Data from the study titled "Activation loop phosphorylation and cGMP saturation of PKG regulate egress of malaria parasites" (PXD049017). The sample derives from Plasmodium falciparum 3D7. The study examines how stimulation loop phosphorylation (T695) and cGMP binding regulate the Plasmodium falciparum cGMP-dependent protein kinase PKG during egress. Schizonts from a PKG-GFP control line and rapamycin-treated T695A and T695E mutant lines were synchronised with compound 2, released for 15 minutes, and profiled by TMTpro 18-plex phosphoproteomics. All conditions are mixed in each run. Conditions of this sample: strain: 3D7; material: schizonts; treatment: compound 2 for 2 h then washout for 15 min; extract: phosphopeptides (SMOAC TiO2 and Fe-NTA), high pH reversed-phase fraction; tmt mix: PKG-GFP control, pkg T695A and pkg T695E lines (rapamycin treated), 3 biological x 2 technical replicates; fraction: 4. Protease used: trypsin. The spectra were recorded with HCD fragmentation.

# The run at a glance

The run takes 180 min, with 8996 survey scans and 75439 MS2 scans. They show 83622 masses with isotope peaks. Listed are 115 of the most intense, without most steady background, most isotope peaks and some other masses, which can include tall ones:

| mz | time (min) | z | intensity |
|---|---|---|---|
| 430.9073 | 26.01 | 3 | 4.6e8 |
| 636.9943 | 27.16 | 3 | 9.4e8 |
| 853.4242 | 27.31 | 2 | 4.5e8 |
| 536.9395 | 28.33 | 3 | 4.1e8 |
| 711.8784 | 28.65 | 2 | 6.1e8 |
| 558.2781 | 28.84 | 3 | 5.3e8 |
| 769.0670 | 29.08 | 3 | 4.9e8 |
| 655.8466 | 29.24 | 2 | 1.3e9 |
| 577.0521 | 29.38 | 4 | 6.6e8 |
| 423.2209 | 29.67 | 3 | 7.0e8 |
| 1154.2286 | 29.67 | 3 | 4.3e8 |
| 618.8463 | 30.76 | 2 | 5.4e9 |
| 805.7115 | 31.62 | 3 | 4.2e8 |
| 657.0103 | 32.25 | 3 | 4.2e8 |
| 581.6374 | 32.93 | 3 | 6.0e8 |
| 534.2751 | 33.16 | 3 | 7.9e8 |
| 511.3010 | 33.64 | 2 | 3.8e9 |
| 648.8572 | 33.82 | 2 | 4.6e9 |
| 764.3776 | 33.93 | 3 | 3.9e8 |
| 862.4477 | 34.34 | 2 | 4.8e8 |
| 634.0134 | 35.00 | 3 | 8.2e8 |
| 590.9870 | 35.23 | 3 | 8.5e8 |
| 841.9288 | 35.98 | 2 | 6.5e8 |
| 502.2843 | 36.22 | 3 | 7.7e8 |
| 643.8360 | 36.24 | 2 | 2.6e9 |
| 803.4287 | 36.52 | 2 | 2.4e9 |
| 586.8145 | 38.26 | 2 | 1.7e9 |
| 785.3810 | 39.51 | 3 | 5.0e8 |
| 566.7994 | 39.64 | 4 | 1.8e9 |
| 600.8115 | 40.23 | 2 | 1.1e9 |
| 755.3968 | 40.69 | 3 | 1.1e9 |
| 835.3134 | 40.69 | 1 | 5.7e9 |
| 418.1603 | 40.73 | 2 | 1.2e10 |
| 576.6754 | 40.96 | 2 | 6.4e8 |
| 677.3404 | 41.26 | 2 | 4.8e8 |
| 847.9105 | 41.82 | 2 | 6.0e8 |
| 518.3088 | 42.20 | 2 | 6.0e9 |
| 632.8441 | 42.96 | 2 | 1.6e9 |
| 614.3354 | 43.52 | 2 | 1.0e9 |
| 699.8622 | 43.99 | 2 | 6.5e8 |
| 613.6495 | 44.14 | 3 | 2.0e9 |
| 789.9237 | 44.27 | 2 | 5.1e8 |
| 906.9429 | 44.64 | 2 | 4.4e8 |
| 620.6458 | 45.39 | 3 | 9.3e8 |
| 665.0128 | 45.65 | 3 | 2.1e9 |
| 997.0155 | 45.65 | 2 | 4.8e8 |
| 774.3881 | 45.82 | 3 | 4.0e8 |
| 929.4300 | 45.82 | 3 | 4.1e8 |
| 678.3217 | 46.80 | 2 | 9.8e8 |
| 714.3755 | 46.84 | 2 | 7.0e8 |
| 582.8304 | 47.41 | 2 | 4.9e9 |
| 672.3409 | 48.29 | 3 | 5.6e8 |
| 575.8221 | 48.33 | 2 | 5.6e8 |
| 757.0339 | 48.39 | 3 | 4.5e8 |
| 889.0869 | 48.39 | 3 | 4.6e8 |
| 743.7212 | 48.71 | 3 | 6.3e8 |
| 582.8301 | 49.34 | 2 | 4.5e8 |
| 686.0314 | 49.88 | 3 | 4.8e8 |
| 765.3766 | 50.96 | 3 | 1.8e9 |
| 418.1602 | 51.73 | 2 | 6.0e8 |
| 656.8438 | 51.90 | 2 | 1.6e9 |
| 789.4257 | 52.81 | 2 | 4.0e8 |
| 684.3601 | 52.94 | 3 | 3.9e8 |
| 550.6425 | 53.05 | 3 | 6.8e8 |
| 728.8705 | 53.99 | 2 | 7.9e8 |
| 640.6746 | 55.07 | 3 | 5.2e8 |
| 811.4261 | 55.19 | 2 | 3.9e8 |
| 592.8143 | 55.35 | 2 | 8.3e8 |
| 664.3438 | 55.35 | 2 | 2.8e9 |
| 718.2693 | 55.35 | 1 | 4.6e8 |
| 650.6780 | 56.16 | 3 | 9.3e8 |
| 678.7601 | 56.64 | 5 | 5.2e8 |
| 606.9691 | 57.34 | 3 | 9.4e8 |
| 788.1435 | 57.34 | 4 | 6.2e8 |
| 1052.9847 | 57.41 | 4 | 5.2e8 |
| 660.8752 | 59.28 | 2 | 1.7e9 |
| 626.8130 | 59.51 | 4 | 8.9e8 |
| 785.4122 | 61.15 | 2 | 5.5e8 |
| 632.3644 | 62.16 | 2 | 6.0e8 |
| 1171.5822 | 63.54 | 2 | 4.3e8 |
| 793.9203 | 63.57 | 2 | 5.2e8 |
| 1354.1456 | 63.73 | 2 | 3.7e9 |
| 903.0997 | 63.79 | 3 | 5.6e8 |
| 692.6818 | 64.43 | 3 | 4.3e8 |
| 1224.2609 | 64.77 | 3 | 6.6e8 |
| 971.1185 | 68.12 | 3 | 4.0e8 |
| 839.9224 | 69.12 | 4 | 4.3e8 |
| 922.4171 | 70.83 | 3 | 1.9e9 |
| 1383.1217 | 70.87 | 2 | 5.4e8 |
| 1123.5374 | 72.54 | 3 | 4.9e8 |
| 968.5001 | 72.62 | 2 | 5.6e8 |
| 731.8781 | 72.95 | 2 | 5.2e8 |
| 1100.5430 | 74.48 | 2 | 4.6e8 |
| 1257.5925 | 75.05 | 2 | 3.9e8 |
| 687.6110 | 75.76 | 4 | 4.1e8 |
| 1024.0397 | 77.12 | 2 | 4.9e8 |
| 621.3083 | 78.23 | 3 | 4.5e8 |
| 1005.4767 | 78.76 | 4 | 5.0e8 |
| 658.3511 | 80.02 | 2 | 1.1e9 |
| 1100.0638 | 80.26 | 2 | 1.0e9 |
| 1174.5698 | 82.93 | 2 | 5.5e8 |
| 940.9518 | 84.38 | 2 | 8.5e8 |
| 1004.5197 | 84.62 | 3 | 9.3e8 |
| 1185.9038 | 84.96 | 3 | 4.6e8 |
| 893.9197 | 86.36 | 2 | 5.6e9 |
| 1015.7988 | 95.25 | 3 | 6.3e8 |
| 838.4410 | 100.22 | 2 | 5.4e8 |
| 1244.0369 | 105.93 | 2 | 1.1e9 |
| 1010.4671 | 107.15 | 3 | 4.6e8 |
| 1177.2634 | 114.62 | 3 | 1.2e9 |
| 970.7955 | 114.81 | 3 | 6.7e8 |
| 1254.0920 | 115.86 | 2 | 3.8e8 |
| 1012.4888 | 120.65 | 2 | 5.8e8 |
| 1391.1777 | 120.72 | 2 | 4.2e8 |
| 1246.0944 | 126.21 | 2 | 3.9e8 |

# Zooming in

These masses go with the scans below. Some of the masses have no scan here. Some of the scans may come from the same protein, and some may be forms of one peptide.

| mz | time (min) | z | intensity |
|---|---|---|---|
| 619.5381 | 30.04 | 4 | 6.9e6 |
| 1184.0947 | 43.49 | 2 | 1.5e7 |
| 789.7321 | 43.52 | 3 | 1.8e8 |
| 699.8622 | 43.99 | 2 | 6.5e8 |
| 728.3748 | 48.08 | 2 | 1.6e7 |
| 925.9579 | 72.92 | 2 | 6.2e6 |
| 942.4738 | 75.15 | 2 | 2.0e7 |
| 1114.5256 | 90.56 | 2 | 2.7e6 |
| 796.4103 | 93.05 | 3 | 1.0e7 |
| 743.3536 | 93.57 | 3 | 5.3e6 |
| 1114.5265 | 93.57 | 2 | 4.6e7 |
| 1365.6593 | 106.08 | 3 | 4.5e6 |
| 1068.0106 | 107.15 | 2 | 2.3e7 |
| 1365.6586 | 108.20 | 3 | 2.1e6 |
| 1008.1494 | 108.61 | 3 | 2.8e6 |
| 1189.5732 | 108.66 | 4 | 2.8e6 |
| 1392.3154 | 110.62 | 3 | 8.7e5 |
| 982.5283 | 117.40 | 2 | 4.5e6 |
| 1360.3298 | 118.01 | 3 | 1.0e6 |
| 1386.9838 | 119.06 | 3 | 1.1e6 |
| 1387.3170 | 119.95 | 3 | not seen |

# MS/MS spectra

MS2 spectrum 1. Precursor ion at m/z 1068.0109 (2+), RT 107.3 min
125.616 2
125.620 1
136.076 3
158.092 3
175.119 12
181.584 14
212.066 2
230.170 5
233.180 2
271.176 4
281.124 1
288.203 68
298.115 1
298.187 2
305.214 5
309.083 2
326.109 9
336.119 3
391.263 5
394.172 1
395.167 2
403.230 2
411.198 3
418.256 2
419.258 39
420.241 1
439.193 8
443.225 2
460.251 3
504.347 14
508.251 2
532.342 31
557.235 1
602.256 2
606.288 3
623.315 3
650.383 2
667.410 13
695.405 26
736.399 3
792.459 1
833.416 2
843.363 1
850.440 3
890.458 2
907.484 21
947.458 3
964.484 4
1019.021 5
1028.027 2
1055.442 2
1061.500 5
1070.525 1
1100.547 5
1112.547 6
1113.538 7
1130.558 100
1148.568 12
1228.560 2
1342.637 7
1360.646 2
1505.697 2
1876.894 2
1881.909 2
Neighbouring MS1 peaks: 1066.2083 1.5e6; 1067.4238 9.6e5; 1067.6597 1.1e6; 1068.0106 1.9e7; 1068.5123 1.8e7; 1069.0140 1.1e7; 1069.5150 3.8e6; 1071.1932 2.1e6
Sequence: (+304.21)-NLYPDPS(+79.97)NNLYGDLR
P(correct): 99%
Peak identities:
* 175.12 = y1
* 288.20 = y2
* 403.23 = y3
* 460.25 = y4
* 623.32 = y5
* 736.40 = y6
* 850.44 = y7
* 964.48 = y8
* 419.26 = b1
* 532.34 = b2
* 695.41 = b3
* 792.46 = b4
* 907.48 = b5
* 158.09 = y1-NH3
* 271.18 = y2-NH3
* 443.23 = y4-NH3
* 606.29 = y5-NH3
* 833.42 = y7-NH3
* 947.46 = y8-NH3
* 557.24 = y9-H2O(2+)
* 1130.56 = y10-H3PO4
* 1342.64 = y12-H3PO4
* 1505.70 = y13-H3PO4
* 890.46 = b5-NH3
* 391.26 = a1
* 504.35 = a2
* 667.41 = a3
* 1019.02 = precursor-H3PO4(2+)
* 336.12 = internal YGD
* 136.08 = imm(Y)
* 305.21 = whole tag

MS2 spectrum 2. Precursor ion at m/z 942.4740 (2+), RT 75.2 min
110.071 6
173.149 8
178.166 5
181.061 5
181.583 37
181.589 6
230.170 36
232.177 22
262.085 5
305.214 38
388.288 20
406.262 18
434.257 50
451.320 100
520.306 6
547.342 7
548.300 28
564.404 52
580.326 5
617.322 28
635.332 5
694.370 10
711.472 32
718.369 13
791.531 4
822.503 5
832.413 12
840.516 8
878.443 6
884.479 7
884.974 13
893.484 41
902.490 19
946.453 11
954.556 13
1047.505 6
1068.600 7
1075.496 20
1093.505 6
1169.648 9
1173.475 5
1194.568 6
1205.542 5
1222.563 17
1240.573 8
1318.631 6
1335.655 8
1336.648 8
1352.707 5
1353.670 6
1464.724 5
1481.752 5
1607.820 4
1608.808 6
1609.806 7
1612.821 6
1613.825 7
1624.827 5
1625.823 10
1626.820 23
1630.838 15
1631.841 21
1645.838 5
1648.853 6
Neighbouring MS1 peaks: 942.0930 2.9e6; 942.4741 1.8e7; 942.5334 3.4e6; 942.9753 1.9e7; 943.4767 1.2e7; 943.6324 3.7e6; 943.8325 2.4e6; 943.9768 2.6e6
Sequence: (+304.21)-ENS(+79.97)TNNEFLK(+304.21)
P(correct): 50%
Alternative assignments: (+304.21)-ENST(+79.97)NNEFLK(+304.21), 45%
Peak identities for the first candidate:
* 451.32 = y1
* 564.40 = y2
* 711.47 = y3
* 840.52 = y4
* 954.56 = y5
* 1068.60 = y6
* 1169.65 = y7
* 1336.65 = y8
* 434.26 = b1
* 548.30 = b2
* 1173.48 = b7
* 822.50 = y4-H2O
* 1318.63 = y8-H2O
* 1352.71 = y9-H3PO4
* 617.32 = b3-H3PO4
* 718.37 = b4-H3PO4
* 832.41 = b5-H3PO4
* 946.45 = b6-H3PO4
* 1075.50 = b7-H3PO4
* 1222.56 = b8-H3PO4
* 1335.66 = b9-H3PO4
* 406.26 = a1
* 520.31 = a2
* 893.48 = precursor-H3PO4(2+)
* 305.21 = whole tag

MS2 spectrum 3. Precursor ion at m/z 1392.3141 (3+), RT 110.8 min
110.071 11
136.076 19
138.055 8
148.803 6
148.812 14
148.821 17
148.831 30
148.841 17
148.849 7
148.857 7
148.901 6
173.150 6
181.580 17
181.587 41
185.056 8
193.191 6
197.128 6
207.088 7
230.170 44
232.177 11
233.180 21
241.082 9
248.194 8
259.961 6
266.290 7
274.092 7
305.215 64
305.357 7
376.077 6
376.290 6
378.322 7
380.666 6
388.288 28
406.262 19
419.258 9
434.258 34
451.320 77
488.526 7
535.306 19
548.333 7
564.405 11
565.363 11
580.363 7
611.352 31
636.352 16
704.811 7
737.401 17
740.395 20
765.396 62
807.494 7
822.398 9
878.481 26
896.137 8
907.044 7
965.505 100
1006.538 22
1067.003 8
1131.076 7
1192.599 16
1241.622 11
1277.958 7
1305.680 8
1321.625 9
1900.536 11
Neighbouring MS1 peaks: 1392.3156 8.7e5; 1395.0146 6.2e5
Sequence: (+304.21)-ETTEIQGEIM(+15.99)GETK(+304.21)S(+79.97)S(+79.97)IEADFEPQEC(+57.02)K(+304.21)
P(correct): 50%
Alternative assignments: (+304.21)-ETTEIQGEIM(+15.99)GET(+79.97)K(+304.21)SS(+79.97)IEADFEPQEC(+57.02)K(+304.21), 25%; (+304.21)-ETTEIQGEIM(+15.99)GET(+79.97)K(+304.21)S(+79.97)SIEADFEPQEC(+57.02)K(+304.21), 25%
Peak identities for the first candidate:
* 451.32 = y1
* 611.35 = y2
* 740.40 = y3
* 965.51 = y5
* 1241.62 = y7
* 434.26 = b1
* 535.31 = b2
* 636.35 = b3
* 765.40 = b4
* 878.48 = b5
* 1006.54 = b6
* 1192.60 = b8
* 1305.68 = b9
* 406.26 = a1
* 737.40 = a4
* 305.22 = whole tag

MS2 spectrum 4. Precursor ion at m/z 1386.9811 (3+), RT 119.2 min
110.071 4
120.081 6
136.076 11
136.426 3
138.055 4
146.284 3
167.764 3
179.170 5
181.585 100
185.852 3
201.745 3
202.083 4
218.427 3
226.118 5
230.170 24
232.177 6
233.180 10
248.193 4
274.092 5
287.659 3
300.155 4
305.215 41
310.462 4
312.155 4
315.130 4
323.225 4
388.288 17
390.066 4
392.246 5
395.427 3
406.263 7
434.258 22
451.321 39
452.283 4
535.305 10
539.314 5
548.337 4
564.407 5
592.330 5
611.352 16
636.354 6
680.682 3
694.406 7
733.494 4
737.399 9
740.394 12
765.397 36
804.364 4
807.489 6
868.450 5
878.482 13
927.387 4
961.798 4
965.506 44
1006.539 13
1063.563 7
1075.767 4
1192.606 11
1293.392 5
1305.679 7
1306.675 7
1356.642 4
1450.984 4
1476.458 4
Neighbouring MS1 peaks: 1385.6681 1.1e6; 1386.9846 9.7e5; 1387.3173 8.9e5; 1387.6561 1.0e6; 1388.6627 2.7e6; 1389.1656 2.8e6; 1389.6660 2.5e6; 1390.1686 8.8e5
Sequence: (+304.21)-ETTEIQGEIMGETK(+304.21)S(+79.97)S(+79.97)IEADFEPQEC(+57.02)K(+304.21)
P(correct): 50%
Alternative assignments: (+304.21)-ETTEIQGEIMGET(+79.97)K(+304.21)SS(+79.97)IEADFEPQEC(+57.02)K(+304.21), 25%; (+304.21)-ETTEIQGEIMGET(+79.97)K(+304.21)S(+79.97)SIEADFEPQEC(+57.02)K(+304.21), 20%
Peak identities for the first candidate:
* 451.32 = y1
* 611.35 = y2
* 740.39 = y3
* 868.45 = y4
* 965.51 = y5
* 1356.64 = y8
* 434.26 = b1
* 535.31 = b2
* 636.35 = b3
* 765.40 = b4
* 878.48 = b5
* 1006.54 = b6
* 1063.56 = b7
* 1192.61 = b8
* 1305.68 = b9
* 406.26 = a1
* 737.40 = a4
* 226.12 = internal PQ
* 300.16 = internal GEI
* 315.13 = internal QGE
* 120.08 = imm(F)
* 305.22 = whole tag
* 1306.68 = b9 M+1

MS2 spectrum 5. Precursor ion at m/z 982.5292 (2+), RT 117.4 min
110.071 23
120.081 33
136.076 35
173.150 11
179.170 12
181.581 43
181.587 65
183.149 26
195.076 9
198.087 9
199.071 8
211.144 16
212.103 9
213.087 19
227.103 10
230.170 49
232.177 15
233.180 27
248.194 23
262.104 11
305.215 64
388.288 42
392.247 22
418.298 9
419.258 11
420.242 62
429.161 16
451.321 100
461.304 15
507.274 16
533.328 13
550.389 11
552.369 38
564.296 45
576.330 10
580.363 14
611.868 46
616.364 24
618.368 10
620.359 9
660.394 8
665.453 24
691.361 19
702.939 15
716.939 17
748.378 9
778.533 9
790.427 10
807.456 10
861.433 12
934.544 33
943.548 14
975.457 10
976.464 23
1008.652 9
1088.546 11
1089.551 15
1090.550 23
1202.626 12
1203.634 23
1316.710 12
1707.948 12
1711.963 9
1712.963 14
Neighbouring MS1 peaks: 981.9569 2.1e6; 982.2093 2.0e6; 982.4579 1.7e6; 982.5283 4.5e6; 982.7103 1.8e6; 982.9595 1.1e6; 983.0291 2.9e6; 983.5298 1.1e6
Sequence: (+304.21)-DLT(+79.97)EDDLLITK(+304.21)
P(correct): 95%
Peak identities:
* 451.32 = y1
* 552.37 = y2
* 665.45 = y3
* 778.53 = y4
* 420.24 = b1
* 533.33 = b2
* 616.36 = b3-H3PO4
* 975.46 = b6-H3PO4
* 1088.55 = b7-H3PO4
* 392.25 = a1
* 305.22 = whole tag
* 1089.55 = b7-H3PO4 M+1

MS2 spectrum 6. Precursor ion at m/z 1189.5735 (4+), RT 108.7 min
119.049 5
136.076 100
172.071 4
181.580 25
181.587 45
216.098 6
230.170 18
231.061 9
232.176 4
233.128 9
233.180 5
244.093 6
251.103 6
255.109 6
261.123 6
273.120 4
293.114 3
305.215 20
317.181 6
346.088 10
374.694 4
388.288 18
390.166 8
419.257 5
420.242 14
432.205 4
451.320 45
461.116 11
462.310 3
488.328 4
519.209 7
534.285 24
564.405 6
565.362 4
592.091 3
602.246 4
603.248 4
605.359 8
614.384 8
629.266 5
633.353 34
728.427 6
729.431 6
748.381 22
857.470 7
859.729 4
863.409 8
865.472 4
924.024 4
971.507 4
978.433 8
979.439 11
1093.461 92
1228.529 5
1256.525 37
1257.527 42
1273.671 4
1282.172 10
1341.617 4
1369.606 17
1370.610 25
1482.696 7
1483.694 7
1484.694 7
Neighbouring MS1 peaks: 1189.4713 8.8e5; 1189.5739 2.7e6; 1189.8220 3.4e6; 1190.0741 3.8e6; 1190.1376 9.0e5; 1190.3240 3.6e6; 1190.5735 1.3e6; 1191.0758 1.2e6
Sequence: (+304.21)-DNVDDDDYLIVNGTNEPYEETVIK(+304.21)T(+79.97)NENENYK(+304.21)
P(correct): 75%
Alternative assignments: (+304.21)-DNVDDDDYLIVNGTNEPY(+79.97)EETVIK(+304.21)TNENENYK(+304.21), 10%; (+304.21)-DNVDDDDYLIVNGT(+79.97)NEPYEETVIK(+304.21)TNENENYK(+304.21), 5%; (+304.21)-DNVDDDDYLIVNGTNEPYEET(+79.97)VIK(+304.21)TNENENYK(+304.21), 5%
Peak identities for the first candidate:
* 451.32 = y1
* 614.38 = y2
* 728.43 = y3
* 857.47 = y4
* 971.51 = y5
* 420.24 = b1
* 534.29 = b2
* 633.35 = b3
* 748.38 = b4
* 863.41 = b5
* 978.43 = b6
* 1093.46 = b7
* 1256.53 = b8
* 1369.61 = b9
* 1482.70 = b10
* 865.47 = y9-H3PO4(2+)
* 605.36 = a3
* 1228.53 = a8
* 1341.62 = a9
* 172.07 = internal NG
* 216.10 = internal TN
* 231.06 = internal DD
* 233.13 = internal PY-CO
* 244.09 = internal NE
* 255.11 = internal NGT-H2O
* 261.12 = internal PY
* 273.12 = internal NGT
* 293.11 = internal YE
* 346.09 = internal DDD
* 390.17 = internal EPY
* 461.12 = internal DDDD
* 519.21 = internal EPYE
* 136.08 = imm(Y)
* 305.22 = whole tag
* 1257.53 = b8 M+1
* 1370.61 = b9 M+1
* 1483.69 = b10 M+1
* 1484.69 = b10 M+2

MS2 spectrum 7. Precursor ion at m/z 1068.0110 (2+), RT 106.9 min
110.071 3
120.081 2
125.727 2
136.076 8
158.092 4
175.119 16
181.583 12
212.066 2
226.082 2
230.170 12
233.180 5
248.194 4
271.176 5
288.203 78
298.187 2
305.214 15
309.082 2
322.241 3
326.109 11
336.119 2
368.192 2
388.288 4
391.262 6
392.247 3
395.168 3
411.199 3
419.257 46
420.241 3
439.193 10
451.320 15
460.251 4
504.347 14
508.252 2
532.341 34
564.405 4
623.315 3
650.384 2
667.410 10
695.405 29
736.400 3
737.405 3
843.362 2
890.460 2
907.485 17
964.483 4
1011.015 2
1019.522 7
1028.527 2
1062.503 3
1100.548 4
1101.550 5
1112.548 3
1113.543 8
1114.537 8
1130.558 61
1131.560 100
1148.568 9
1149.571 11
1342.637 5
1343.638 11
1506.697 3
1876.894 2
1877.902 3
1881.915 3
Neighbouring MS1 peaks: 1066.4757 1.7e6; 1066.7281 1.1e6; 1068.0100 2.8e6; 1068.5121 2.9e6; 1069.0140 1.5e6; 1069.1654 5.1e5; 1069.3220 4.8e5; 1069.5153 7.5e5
The same precursor as scan 1 and at about the same time. Recurring here: that scan's b3, b5, y1, y2, y4, y5, y6 and y8.
Sequence: (+304.21)-NLYPDPS(+79.97)NNLYGDLR
P(correct): 99%
Peak identities:
* 175.12 = y1
* 288.20 = y2
* 460.25 = y4
* 623.32 = y5
* 736.40 = y6
* 964.48 = y8
* 419.26 = b1
* 532.34 = b2
* 695.41 = b3
* 907.49 = b5
* 158.09 = y1-NH3
* 271.18 = y2-NH3
* 1130.56 = y10-H3PO4
* 1342.64 = y12-H3PO4
* 890.46 = b5-NH3
* 391.26 = a1
* 504.35 = a2
* 667.41 = a3
* 336.12 = internal YGD
* 136.08 = imm(Y)
* 305.21 = whole tag

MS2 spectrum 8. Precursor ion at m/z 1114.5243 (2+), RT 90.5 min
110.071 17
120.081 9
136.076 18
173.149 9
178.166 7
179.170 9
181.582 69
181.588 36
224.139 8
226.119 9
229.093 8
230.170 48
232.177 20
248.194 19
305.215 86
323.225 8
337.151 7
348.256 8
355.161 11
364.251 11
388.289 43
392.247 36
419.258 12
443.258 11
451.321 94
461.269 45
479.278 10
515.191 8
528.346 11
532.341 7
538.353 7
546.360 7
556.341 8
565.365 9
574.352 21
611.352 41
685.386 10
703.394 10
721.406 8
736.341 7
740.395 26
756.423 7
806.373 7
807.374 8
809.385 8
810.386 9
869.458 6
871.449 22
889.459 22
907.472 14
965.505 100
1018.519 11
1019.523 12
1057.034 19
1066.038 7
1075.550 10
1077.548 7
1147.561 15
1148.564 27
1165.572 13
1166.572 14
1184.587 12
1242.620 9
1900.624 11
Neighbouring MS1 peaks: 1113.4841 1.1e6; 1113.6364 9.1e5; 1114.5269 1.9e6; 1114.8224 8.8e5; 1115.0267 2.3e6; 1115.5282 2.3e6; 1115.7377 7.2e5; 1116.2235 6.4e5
Sequence: (+304.21)-SS(+79.97)IEADFEPQEC(+57.02)K(+304.21)
P(correct): 95%
Peak identities:
* 451.32 = y1
* 611.35 = y2
* 740.40 = y3
* 965.51 = y5
* 392.25 = b1
* 461.27 = b2-H3PO4
* 574.35 = b3-H3PO4
* 703.39 = b4-H3PO4
* 889.46 = b6-H3PO4
* 1165.57 = b8-H3PO4
* 364.25 = a1
* 337.15 = internal EPQ-H2O
* 355.16 = internal EPQ
* 515.19 = internal PQEC(+57.02)
* 120.08 = imm(F)
* 305.22 = whole tag
* 1166.57 = b8-H3PO4 M+1

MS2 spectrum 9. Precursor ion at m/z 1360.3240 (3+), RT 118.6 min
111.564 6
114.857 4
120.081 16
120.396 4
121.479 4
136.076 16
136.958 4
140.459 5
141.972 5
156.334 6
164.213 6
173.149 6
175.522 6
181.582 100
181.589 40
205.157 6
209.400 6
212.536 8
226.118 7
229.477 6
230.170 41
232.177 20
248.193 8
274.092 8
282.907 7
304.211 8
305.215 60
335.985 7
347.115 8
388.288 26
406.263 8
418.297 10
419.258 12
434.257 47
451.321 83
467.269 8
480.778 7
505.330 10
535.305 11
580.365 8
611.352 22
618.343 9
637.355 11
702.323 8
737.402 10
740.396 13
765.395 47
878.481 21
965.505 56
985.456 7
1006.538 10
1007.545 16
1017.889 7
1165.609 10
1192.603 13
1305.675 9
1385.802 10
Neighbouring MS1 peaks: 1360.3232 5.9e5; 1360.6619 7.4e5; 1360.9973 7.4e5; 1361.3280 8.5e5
Sequence: (+304.21)-ETTEIQGEIMGETK(+304.21)SS(+79.97)IEADFEPQEC(+57.02)K(+304.21)
P(correct): 35%
Alternative assignments: (+304.21)-ETTEIQGEIMGETK(+304.21)S(+79.97)SIEADFEPQEC(+57.02)K(+304.21), 35%; (+304.21)-ETTEIQGEIMGET(+79.97)K(+304.21)SSIEADFEPQEC(+57.02)K(+304.21), 20%
Peak identities for the first candidate:
* 451.32 = y1
* 611.35 = y2
* 740.40 = y3
* 965.51 = y5
* 434.26 = b1
* 535.31 = b2
* 765.40 = b4
* 878.48 = b5
* 1006.54 = b6
* 1192.60 = b8
* 1305.68 = b9
* 618.34 = b3-H2O
* 406.26 = a1
* 737.40 = a4
* 120.08 = imm(F)
* 305.22 = whole tag

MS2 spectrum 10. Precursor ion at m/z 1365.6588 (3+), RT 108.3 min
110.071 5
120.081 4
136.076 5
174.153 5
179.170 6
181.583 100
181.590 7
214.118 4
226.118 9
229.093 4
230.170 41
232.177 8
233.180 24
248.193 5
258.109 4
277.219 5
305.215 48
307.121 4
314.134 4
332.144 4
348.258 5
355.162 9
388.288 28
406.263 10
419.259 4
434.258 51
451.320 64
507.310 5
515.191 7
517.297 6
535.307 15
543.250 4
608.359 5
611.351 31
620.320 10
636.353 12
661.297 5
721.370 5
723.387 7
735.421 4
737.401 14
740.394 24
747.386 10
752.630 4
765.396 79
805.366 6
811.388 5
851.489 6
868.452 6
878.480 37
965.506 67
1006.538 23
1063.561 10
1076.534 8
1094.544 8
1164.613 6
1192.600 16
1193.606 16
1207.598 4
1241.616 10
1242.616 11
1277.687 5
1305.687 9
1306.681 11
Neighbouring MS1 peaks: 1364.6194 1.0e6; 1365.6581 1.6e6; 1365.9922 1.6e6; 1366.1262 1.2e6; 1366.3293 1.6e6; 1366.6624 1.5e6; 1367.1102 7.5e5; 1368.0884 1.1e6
Sequence: (+304.21)-ETTEIQGEIM(+15.99)GETK(+304.21)SS(+79.97)IEADFEPQEC(+57.02)K(+304.21)
P(correct): 45%
Alternative assignments: (+304.21)-ETTEIQGEIM(+15.99)GETK(+304.21)S(+79.97)SIEADFEPQEC(+57.02)K(+304.21), 35%; (+304.21)-ETTEIQGEIM(+15.99)GET(+79.97)K(+304.21)SSIEADFEPQEC(+57.02)K(+304.21), 20%
Peak identities for the first candidate:
* 451.32 = y1
* 611.35 = y2
* 740.39 = y3
* 868.45 = y4
* 965.51 = y5
* 1094.54 = y6
* 1241.62 = y7
* 434.26 = b1
* 535.31 = b2
* 636.35 = b3
* 765.40 = b4
* 878.48 = b5
* 1006.54 = b6
* 1063.56 = b7
* 1192.60 = b8
* 1305.69 = b9
* 1076.53 = y6-H2O
* 517.30 = b2-H2O
* 747.39 = b4-H2O
* 406.26 = a1
* 507.31 = a2
* 608.36 = a3
* 737.40 = a4
* 1164.61 = a8
* 1277.69 = a9
* 226.12 = internal PQ
* 258.11 = internal QE
* 314.13 = internal TTE-H2O
* 332.14 = internal TTE
* 355.16 = internal EPQ
* 515.19 = internal PQEC(+57.02)
* 120.08 = imm(F)
* 305.22 = whole tag
* 1193.61 = b8 M+1
* 1242.62 = y7 M+1
* 1306.68 = b9 M+1

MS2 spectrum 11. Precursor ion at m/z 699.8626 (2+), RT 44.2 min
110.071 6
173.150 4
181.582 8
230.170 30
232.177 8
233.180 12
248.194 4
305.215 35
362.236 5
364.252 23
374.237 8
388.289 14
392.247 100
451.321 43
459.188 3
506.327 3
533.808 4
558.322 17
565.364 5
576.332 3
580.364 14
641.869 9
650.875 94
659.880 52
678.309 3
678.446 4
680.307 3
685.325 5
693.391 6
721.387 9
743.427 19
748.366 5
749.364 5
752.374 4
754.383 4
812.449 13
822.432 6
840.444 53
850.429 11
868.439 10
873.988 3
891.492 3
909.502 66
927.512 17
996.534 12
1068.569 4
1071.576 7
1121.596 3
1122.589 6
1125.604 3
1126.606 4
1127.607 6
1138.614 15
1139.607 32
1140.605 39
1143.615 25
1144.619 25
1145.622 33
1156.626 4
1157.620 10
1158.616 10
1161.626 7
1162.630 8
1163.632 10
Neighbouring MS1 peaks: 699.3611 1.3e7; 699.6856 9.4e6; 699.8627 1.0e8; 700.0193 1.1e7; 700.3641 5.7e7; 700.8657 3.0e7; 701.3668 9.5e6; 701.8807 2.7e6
Sequence: no peptide assigned

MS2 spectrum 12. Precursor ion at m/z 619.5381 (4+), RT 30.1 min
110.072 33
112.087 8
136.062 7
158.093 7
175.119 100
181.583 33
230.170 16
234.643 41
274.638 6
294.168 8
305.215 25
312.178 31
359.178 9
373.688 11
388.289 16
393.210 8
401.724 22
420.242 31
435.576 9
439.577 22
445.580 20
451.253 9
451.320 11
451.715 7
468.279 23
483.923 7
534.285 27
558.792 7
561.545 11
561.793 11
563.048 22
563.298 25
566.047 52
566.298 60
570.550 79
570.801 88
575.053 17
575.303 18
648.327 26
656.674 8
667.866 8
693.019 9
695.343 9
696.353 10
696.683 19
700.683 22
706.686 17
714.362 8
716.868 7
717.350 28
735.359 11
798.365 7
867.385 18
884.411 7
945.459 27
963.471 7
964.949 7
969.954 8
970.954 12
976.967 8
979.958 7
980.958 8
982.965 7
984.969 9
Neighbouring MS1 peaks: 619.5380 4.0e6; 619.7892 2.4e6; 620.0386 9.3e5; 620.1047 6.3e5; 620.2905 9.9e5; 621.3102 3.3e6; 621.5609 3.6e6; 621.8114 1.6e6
Sequence: (+304.21)-DNNS(+79.97)IDK(+304.21)SS(+79.97)YDRHR
P(correct): 50%
Alternative assignments: (+304.21)-DNNS(+79.97)IDK(+304.21)S(+79.97)SYDRHR, 45%
Peak identities for the first candidate:
* 175.12 = y1
* 312.18 = y2
* 468.28 = y3
* 234.64 = y3(2+)
* 373.69 = y5(2+)
* 420.24 = b1
* 534.29 = b2
* 648.33 = b3
* 158.09 = y1-NH3
* 294.17 = y2-H2O
* 451.25 = y3-NH3
* 451.72 = y7-H3PO4(2+)
* 667.87 = y8-H3PO4(2+)
* 717.35 = b4-H3PO4
* 945.46 = b6-H3PO4
* 110.07 = imm(H)
* 112.09 = imm(R-NH3)
* 305.22 = whole tag

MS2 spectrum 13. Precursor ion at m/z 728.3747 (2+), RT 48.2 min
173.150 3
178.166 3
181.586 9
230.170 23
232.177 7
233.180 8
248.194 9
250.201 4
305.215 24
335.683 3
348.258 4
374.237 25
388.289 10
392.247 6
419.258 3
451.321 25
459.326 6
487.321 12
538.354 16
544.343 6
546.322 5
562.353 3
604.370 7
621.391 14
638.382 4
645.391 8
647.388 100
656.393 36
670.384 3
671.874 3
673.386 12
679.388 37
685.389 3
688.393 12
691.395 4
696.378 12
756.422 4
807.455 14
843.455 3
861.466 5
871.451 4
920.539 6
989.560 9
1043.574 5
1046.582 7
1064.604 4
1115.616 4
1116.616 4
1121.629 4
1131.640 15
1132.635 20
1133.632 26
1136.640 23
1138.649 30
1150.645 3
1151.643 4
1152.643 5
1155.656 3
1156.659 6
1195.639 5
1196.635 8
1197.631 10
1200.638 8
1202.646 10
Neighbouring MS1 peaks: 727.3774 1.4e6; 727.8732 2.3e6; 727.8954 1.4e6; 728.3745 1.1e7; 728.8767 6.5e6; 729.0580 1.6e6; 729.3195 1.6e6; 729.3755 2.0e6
Sequence: (+304.21)-S(+79.97)LGEM(+15.99)SK(+304.21)
P(correct): 99%
Peak identities:
* 451.32 = y1
* 538.35 = y2
* 685.39 = y3
* 871.45 = y5
* 621.39 = y3-CH4SO
* 807.46 = y5-CH4SO
* 920.54 = y6-CH4SO
* 487.32 = b2-H3PO4
* 544.34 = b3-H3PO4
* 673.39 = b4-H3PO4
* 679.39 = precursor-H3PO4(2+)
* 696.38 = precursor-CH4SO(2+)
* 305.22 = whole tag

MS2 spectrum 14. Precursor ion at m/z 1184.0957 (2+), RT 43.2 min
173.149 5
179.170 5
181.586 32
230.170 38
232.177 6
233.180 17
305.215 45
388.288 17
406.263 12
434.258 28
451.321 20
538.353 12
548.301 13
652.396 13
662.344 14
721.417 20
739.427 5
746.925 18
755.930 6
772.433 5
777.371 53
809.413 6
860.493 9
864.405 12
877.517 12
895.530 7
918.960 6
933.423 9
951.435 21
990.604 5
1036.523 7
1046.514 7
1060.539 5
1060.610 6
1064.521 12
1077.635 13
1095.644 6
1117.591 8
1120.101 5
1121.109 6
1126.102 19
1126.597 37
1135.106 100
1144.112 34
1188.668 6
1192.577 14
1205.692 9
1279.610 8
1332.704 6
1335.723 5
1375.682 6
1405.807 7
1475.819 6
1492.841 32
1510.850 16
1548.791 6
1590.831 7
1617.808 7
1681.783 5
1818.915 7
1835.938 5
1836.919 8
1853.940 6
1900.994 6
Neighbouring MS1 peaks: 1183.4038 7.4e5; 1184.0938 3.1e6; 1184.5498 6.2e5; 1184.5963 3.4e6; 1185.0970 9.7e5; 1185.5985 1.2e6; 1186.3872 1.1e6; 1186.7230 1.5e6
Sequence: (+304.21)-ENNDSSIQSIRS(+79.97)NSK(+304.21)
P(correct): 98%
Peak identities:
* 451.32 = y1
* 538.35 = y2
* 652.40 = y3
* 1590.83 = y11
* 434.26 = b1
* 548.30 = b2
* 662.34 = b3
* 777.37 = b4
* 864.41 = b5
* 951.44 = b6
* 1064.52 = b7
* 1192.58 = b8
* 1279.61 = b9
* 1548.79 = b11
* 721.42 = y4-H3PO4
* 877.52 = y5-H3PO4
* 990.60 = y6-H3PO4
* 1077.64 = y7-H3PO4
* 1205.69 = y8-H3PO4
* 1405.81 = y10-H3PO4
* 1492.84 = y11-H3PO4
* 746.93 = y11-H3PO4(2+)
* 933.42 = b6-H2O
* 1046.51 = b7-H2O
* 1617.81 = b12-H3PO4
* 809.41 = b12-H3PO4(2+)
* 406.26 = a1
* 1036.52 = a7
* 1135.11 = precursor-H3PO4(2+)
* 305.22 = whole tag

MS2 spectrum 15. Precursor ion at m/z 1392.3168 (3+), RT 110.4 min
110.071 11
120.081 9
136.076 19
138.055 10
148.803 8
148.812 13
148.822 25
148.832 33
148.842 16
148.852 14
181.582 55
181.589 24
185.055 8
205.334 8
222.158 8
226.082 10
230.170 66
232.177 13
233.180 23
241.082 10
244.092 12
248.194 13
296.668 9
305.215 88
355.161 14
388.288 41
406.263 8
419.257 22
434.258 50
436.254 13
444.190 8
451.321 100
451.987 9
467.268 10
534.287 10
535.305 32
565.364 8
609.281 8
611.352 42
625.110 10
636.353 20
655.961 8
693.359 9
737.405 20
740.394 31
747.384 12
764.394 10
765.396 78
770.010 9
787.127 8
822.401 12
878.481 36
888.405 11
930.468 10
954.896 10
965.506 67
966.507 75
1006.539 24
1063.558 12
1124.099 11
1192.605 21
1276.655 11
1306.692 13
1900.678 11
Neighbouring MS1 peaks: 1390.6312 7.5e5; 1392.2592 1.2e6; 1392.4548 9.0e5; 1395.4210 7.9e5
Sequence: (+304.21)-ETTEIQGEIM(+15.99)GETK(+304.21)S(+79.97)S(+79.97)IEADFEPQEC(+57.02)K(+304.21)
P(correct): 45%
Alternative assignments: (+304.21)-ETTEIQGEIM(+15.99)GET(+79.97)K(+304.21)SS(+79.97)IEADFEPQEC(+57.02)K(+304.21), 25%; (+304.21)-ETTEIQGEIM(+15.99)GET(+79.97)K(+304.21)S(+79.97)SIEADFEPQEC(+57.02)K(+304.21), 20%
Peak identities for the first candidate:
* 451.32 = y1
* 611.35 = y2
* 740.39 = y3
* 965.51 = y5
* 434.26 = b1
* 535.31 = b2
* 636.35 = b3
* 765.40 = b4
* 878.48 = b5
* 1006.54 = b6
* 1063.56 = b7
* 1192.61 = b8
* 747.38 = b4-H2O
* 406.26 = a1
* 737.41 = a4
* 355.16 = internal EPQ
* 120.08 = imm(F)
* 305.22 = whole tag
* 966.51 = y5 M+1

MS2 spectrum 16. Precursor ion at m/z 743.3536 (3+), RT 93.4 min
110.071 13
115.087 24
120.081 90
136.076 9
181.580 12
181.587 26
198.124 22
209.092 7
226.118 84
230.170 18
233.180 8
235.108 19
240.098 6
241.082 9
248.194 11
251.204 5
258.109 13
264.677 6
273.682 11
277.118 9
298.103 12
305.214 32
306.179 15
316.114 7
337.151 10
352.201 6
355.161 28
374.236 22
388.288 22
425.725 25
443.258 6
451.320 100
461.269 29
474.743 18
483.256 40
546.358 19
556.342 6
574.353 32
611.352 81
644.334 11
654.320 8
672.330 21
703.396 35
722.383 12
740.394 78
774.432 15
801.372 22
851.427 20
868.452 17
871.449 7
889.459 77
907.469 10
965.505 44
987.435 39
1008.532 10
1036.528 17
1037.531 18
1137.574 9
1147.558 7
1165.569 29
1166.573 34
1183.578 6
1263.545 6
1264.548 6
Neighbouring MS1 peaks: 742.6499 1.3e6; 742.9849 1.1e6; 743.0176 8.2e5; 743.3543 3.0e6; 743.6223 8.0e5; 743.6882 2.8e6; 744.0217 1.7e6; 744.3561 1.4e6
The same neutral mass as scan 8, in a different charge state, but 3 min later. A modification may sit on another residue here, which would move the fragments between the two sites. Shared peaks include scan 8's y1, y2, y3 and y5.
Sequence: (+304.21)-S(+79.97)SIEADFEPQEC(+57.02)K(+304.21)
P(correct): 95%
Peak identities:
* 451.32 = y1
* 611.35 = y2
* 306.18 = y2(2+)
* 740.39 = y3
* 868.45 = y4
* 965.51 = y5
* 483.26 = y5(2+)
* 672.33 = b3
* 801.37 = b4
* 987.44 = b6
* 1263.55 = b8
* 722.38 = y3-H2O
* 851.43 = y4-NH3
* 425.73 = y4-H2O(2+)
* 474.74 = y5-NH3(2+)
* 461.27 = b2-H3PO4
* 574.35 = b3-H3PO4
* 654.32 = b3-H2O
* 703.40 = b4-H3PO4
* 774.43 = b5-H3PO4
* 889.46 = b6-H3PO4
* 1036.53 = b7-H3PO4
* 1165.57 = b8-H3PO4
* 644.33 = a3
* 198.12 = internal PQ-CO
* 226.12 = internal PQ
* 240.10 = internal QE-H2O
* 258.11 = internal QE
* 277.12 = internal FE
* 298.10 = internal EAD-H2O
* 316.11 = internal EAD
* 337.15 = internal EPQ-H2O
* 355.16 = internal EPQ
* 120.08 = imm(F)
* 305.21 = whole tag
* 1037.53 = b7-H3PO4 M+1
* 1166.57 = b8-H3PO4 M+1
* 1264.55 = b8 M+1

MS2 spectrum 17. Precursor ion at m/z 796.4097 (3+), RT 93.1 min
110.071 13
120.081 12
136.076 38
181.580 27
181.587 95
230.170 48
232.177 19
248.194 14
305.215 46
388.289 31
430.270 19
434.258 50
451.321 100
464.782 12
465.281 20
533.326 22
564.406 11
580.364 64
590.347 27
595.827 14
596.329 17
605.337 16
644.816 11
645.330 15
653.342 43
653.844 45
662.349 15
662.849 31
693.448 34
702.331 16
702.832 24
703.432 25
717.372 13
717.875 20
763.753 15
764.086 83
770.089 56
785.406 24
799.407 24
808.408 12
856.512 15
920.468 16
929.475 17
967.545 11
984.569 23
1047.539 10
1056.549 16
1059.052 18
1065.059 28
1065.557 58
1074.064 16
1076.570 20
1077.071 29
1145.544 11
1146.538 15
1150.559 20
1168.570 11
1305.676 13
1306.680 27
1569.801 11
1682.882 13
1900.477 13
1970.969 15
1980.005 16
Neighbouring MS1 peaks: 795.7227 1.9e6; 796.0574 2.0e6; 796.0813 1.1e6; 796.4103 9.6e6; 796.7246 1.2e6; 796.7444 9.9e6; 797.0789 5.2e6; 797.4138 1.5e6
Sequence: (+304.21)-EVGLRS(+79.97)FDDQYIEK(+304.21)
P(correct): 99%
Peak identities:
* 451.32 = y1
* 580.36 = y2
* 693.45 = y3
* 856.51 = y4
* 984.57 = y5
* 434.26 = b1
* 533.33 = b2
* 590.35 = b3
* 703.43 = b4
* 430.27 = b5(2+)
* 644.82 = b8(2+)
* 702.33 = b9(2+)
* 967.55 = y5-NH3
* 464.78 = b6-H3PO4(2+)
* 595.83 = b8-H3PO4(2+)
* 1305.68 = b9-H3PO4
* 653.34 = b9-H3PO4(2+)
* 717.37 = b10-H3PO4(2+)
* 763.75 = precursor-H3PO4(3+)
* 120.08 = imm(F)
* 136.08 = imm(Y)
* 305.22 = whole tag
* 596.33 = b8-H3PO4(2+) M+1
* 653.84 = b9-H3PO4(2+) M+1
* 702.83 = b9(2+) M+1
* 717.88 = b10-H3PO4(2+) M+1

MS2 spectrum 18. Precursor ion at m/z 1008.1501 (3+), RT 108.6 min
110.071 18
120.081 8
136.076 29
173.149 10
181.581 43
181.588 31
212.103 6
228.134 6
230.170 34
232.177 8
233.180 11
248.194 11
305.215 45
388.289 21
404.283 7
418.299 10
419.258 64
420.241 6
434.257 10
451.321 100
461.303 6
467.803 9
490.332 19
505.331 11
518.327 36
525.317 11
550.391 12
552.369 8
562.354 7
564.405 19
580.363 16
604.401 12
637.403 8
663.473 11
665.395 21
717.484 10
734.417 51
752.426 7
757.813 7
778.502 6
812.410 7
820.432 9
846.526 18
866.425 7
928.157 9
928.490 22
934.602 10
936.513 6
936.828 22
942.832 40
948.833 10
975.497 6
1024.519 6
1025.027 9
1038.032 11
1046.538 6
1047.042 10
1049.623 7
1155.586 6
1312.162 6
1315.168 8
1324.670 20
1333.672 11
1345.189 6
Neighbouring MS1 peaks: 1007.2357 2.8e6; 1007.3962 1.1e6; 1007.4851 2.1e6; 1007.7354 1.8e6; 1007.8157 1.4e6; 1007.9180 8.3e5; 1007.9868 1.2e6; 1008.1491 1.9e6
Sequence: (+304.21)-NVFS(+79.97)PSTS(+79.97)VSNIC(+57.02)DDRDIVK(+304.21) as its M+1 isotope
P(correct): 20%
Alternative assignments: (+304.21)-NVFSPSTS(+79.97)VS(+79.97)NIC(+57.02)DDRDIVK(+304.21) as its M+1 isotope, 15%; (+304.21)-NVFS(+79.97)PS(+79.97)TSVSNIC(+57.02)DDRDIVK(+304.21) as its M+1 isotope, 15%; (+304.21)-NVFSPST(+79.97)S(+79.97)VSNIC(+57.02)DDRDIVK(+304.21) as its M+1 isotope, 10%; something unlisted, 40%
Peak identities for the first candidate:
* 451.32 = y1
* 550.39 = y2
* 663.47 = y3
* 778.50 = y4
* 934.60 = y5
* 467.80 = y5(2+)
* 1049.62 = y6
* 525.32 = y6(2+)
* 419.26 = b1
* 518.33 = b2
* 665.40 = b3
* 1046.54 = y16-H3PO4(2+)
* 734.42 = b4-H3PO4
* 490.33 = a2
* 637.40 = a3
* 120.08 = imm(F)
* 305.22 = whole tag
* 1047.04 = y16-H3PO4(2+) M+1

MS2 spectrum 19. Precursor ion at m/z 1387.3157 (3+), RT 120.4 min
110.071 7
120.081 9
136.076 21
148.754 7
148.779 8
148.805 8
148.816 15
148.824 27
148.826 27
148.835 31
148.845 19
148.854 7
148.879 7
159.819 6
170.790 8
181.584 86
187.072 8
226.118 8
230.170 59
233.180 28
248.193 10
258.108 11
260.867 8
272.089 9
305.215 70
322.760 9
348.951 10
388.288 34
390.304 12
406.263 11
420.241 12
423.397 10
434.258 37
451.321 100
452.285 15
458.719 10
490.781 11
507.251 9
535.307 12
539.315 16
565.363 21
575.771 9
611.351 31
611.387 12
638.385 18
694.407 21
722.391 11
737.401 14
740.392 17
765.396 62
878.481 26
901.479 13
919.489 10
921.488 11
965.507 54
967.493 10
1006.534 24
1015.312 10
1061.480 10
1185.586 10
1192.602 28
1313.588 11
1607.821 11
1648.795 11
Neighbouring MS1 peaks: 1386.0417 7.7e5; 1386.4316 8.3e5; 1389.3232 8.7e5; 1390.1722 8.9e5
Sequence: (+304.21)-ETTEIQGEIMGETK(+304.21)S(+79.97)S(+79.97)IEADFEPQEC(+57.02)K(+304.21) as its M+1 isotope
P(correct): 45%
Alternative assignments: (+304.21)-ETTEIQGEIMGET(+79.97)K(+304.21)SS(+79.97)IEADFEPQEC(+57.02)K(+304.21) as its M+1 isotope, 25%; (+304.21)-ETTEIQGEIMGET(+79.97)K(+304.21)S(+79.97)SIEADFEPQEC(+57.02)K(+304.21) as its M+1 isotope, 20%
Peak identities for the first candidate:
* 451.32 = y1
* 611.35 = y2
* 740.39 = y3
* 965.51 = y5
* 434.26 = b1
* 535.31 = b2
* 765.40 = b4
* 878.48 = b5
* 1006.53 = b6
* 1192.60 = b8
* 722.39 = y3-H2O
* 1648.80 = y23-H3PO4(2+)
* 406.26 = a1
* 737.40 = a4
* 120.08 = imm(F)
* 305.22 = whole tag

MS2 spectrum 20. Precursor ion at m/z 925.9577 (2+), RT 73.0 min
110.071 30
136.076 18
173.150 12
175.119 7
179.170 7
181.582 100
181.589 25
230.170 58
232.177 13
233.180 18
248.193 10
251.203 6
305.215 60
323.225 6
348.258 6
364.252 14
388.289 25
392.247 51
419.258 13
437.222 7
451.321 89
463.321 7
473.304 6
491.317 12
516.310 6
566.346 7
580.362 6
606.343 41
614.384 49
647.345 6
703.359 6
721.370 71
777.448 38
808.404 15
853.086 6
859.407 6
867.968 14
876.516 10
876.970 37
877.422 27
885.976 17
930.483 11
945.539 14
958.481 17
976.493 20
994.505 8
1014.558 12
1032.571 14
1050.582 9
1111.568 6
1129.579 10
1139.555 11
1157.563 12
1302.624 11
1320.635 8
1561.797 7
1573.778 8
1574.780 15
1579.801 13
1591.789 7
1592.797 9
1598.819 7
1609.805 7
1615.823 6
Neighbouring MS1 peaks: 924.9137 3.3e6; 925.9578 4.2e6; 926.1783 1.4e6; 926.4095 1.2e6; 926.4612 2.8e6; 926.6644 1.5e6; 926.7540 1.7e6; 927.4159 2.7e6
Sequence: (+304.21)-SVDDSS(+79.97)VYYK(+304.21)
P(correct): 99%
Peak identities:
* 451.32 = y1
* 614.38 = y2
* 777.45 = y3
* 876.52 = y4
* 392.25 = b1
* 491.32 = b2
* 606.34 = b3
* 721.37 = b4
* 808.40 = b5
* 945.54 = y5-H3PO4
* 1032.57 = y6-H3PO4
* 473.30 = b2-H2O
* 703.36 = b4-H2O
* 877.42 = b6-H3PO4
* 976.49 = b7-H3PO4
* 1139.56 = b8-H3PO4
* 1302.62 = b9-H3PO4
* 364.25 = a1
* 463.32 = a2
* 876.97 = precursor-H3PO4(2+)
* 136.08 = imm(Y)
* 305.22 = whole tag

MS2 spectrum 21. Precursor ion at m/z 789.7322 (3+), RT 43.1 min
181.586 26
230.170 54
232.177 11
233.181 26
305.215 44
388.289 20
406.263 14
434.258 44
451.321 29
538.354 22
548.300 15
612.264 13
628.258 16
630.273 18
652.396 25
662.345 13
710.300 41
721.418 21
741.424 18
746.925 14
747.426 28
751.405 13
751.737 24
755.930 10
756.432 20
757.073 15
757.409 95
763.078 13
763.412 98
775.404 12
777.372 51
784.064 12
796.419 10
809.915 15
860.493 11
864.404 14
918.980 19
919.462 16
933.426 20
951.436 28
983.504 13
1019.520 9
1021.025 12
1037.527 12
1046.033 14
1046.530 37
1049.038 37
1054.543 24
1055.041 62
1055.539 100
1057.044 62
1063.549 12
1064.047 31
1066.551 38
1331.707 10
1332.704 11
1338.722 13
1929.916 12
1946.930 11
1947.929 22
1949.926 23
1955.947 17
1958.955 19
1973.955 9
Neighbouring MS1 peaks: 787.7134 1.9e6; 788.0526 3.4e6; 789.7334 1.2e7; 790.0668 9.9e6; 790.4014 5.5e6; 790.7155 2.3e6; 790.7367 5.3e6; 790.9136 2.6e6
Same neutral mass as scan 14, in a different charge state and at about the same time. The peaks in common include that scan's b2, b3, b4, b5, b6, y1, y2 and y3.
Sequence: (+304.21)-ENNDSSIQSIRS(+79.97)NSK(+304.21)
P(correct): 90%
Alternative assignments: (+304.21)-ENNDSSIQS(+79.97)IRSNSK(+304.21), 5%
Peak identities for the first candidate:
* 451.32 = y1
* 538.35 = y2
* 652.40 = y3
* 434.26 = b1
* 548.30 = b2
* 662.35 = b3
* 777.37 = b4
* 864.40 = b5
* 951.44 = b6
* 721.42 = y4-H3PO4
* 746.93 = y11-H3PO4(2+)
* 933.43 = b6-H2O
* 406.26 = a1
* 757.07 = precursor-H3PO4(3+)
* 784.06 = precursor-NH3(3+)
* 305.22 = whole tag

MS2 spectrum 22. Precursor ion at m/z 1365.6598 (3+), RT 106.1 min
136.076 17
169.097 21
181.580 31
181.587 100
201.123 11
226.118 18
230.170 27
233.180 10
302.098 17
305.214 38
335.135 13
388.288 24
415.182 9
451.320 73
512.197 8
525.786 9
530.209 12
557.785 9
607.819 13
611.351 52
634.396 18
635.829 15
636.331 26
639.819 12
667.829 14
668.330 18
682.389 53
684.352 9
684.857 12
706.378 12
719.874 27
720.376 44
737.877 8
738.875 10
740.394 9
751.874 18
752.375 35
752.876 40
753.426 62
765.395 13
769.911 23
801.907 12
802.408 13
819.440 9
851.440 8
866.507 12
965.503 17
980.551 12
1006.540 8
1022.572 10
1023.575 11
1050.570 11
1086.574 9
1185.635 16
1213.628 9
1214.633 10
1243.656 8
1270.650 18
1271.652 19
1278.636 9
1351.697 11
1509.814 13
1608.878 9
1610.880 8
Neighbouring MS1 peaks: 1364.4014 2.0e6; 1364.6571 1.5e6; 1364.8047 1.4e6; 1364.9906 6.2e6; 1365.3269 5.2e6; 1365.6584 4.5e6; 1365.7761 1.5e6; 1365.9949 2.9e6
Sequence: (+304.21)-ETTEIQGEIM(+15.99)GETK(+304.21)SS(+79.97)IEADFEPQEC(+57.02)K(+304.21)
P(correct): 50%
Alternative assignments: (+304.21)-ETTEIQGEIM(+15.99)GETK(+304.21)S(+79.97)SIEADFEPQEC(+57.02)K(+304.21), 35%; something unlisted, 15%
Peak identities for the first candidate:
* 451.32 = y1
* 611.35 = y2
* 740.39 = y3
* 965.50 = y5
* 765.40 = b4
* 1006.54 = b6
* 1086.57 = b14(2+)
* 305.21 = whole tag

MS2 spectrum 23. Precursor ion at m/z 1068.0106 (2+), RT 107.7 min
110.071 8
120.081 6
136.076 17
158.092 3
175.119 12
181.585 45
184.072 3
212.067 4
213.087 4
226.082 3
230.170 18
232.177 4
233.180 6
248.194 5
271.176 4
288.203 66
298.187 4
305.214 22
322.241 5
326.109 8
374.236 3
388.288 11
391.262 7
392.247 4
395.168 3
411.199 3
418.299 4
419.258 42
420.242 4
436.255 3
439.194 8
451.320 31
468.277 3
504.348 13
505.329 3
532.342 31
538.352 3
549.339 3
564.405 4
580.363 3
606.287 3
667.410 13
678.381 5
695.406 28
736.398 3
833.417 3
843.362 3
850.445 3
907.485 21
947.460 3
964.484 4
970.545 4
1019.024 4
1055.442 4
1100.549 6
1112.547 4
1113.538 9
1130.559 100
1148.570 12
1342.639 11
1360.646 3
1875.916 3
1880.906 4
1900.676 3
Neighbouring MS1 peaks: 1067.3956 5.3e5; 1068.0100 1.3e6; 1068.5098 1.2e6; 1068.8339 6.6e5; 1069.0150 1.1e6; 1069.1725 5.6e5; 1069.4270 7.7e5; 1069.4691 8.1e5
Same precursor as scan 1 and at about the same time. Recurring here: that scan's b2, b3, b5, y1, y2, y6, y7 and y8.
Sequence: (+304.21)-NLYPDPS(+79.97)NNLYGDLR
P(correct): 99%
Peak identities:
* 175.12 = y1
* 288.20 = y2
* 736.40 = y6
* 850.45 = y7
* 964.48 = y8
* 419.26 = b1
* 532.34 = b2
* 695.41 = b3
* 907.49 = b5
* 158.09 = y1-NH3
* 271.18 = y2-NH3
* 606.29 = y5-NH3
* 833.42 = y7-NH3
* 947.46 = y8-NH3
* 1130.56 = y10-H3PO4
* 1342.64 = y12-H3PO4
* 678.38 = b3-NH3
* 391.26 = a1
* 504.35 = a2
* 667.41 = a3
* 1019.02 = precursor-H3PO4(2+)
* 213.09 = internal PD
* 136.08 = imm(Y)
* 305.21 = whole tag

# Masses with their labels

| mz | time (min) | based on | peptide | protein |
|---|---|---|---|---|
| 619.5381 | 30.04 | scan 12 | (+304.21)-DNNS(+79.97)IDK(+304.21)SS(+79.97)YDRHR (site uncertain) | Negative elongation factor E (C6KSQ9) |
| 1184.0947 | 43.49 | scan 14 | (+304.21)-ENNDSSIQSIRS(+79.97)NSK(+304.21) | Coronin (Q8I4S2) |
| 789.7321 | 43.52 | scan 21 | (+304.21)-ENNDSSIQSIRS(+79.97)NSK(+304.21) (site uncertain) | Coronin (Q8I4S2) |
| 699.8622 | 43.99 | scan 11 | unknown | - |
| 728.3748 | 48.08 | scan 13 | (+304.21)-S(+79.97)LGEM(+15.99)SK(+304.21) | mRNA-decapping enzyme 2, putative (Q8IEM5) |
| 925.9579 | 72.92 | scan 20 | (+304.21)-SVDDSS(+79.97)VYYK(+304.21) | mRNA-decapping enzyme 2, putative (Q8IEM5) |
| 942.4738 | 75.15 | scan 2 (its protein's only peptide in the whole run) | (+304.21)-ENS(+79.97)TNNEFLK(+304.21) (site uncertain) | Uncharacterized protein (Q8IJ75) (rests on one peptide) |
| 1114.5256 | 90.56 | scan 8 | (+304.21)-SS(+79.97)IEADFEPQEC(+57.02)K(+304.21) | Coronin (Q8I4S2) |
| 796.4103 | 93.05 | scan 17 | (+304.21)-EVGLRS(+79.97)FDDQYIEK(+304.21) | mRNA-decapping enzyme 2, putative (Q8IEM5) |
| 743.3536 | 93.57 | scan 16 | (+304.21)-S(+79.97)SIEADFEPQEC(+57.02)K(+304.21) | Coronin (Q8I4S2) |
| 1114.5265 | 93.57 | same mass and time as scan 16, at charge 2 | (+304.21)-S(+79.97)SIEADFEPQEC(+57.02)K(+304.21) | Coronin (Q8I4S2) |
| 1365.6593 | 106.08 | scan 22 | (+304.21)-ETTEIQGEIM(+15.99)GETK(+304.21)SS(+79.97)IEADFEPQEC(+57.02)K(+304.21) (site uncertain) | Coronin (Q8I4S2) |
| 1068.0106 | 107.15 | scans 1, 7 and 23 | (+304.21)-NLYPDPS(+79.97)NNLYGDLR | Coronin (Q8I4S2) |
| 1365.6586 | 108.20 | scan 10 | (+304.21)-ETTEIQGEIM(+15.99)GETK(+304.21)SS(+79.97)IEADFEPQEC(+57.02)K(+304.21) (site uncertain) | Coronin (Q8I4S2) |
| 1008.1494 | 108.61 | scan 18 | (+304.21)-NVFS(+79.97)PSTS(+79.97)VSNIC(+57.02)DDRDIVK(+304.21) as its M+1 isotope (only a guess) | mRNA-decapping enzyme 2, putative (Q8IEM5), if the peptide is right |
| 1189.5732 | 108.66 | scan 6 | (+304.21)-DNVDDDDYLIVNGTNEPYEETVIK(+304.21)T(+79.97)NENENYK(+304.21) (site uncertain) | Coronin (Q8I4S2) |
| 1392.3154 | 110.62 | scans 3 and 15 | (+304.21)-ETTEIQGEIM(+15.99)GETK(+304.21)S(+79.97)S(+79.97)IEADFEPQEC(+57.02)K(+304.21) (site uncertain) | Coronin (Q8I4S2) |
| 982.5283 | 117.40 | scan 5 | (+304.21)-DLT(+79.97)EDDLLITK(+304.21) | Coronin (Q8I4S2) |
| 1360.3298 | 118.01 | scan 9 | (+304.21)-ETTEIQGEIMGETK(+304.21)SS(+79.97)IEADFEPQEC(+57.02)K(+304.21) (site uncertain) | Coronin (Q8I4S2) |
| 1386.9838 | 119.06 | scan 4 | (+304.21)-ETTEIQGEIMGETK(+304.21)S(+79.97)S(+79.97)IEADFEPQEC(+57.02)K(+304.21) (site uncertain) | Coronin (Q8I4S2) |
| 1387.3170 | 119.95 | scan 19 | (+304.21)-ETTEIQGEIMGETK(+304.21)S(+79.97)S(+79.97)IEADFEPQEC(+57.02)K(+304.21) as its M+1 isotope (site uncertain) | Coronin (Q8I4S2) |

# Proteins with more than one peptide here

- Scans 1, 3, 4, 5, 6, 7, 8, 9, 10, 14, 15, 16, 19, 21, 22 and 23: 6 peptides of Coronin (PF3D7_1251200, Q8I4S2). These scans cover residues 9-23, 389-399, 439-465 and 493-539 of its 602 residues.
- Scans 13, 17 and 20: 3 peptides of mRNA-decapping enzyme 2, putative (PF3D7_1308900, Q8IEM5). These scans cover residues 598-611, 649-658 and 869-875 of its 1173 residues. Scan 18 may belong here too.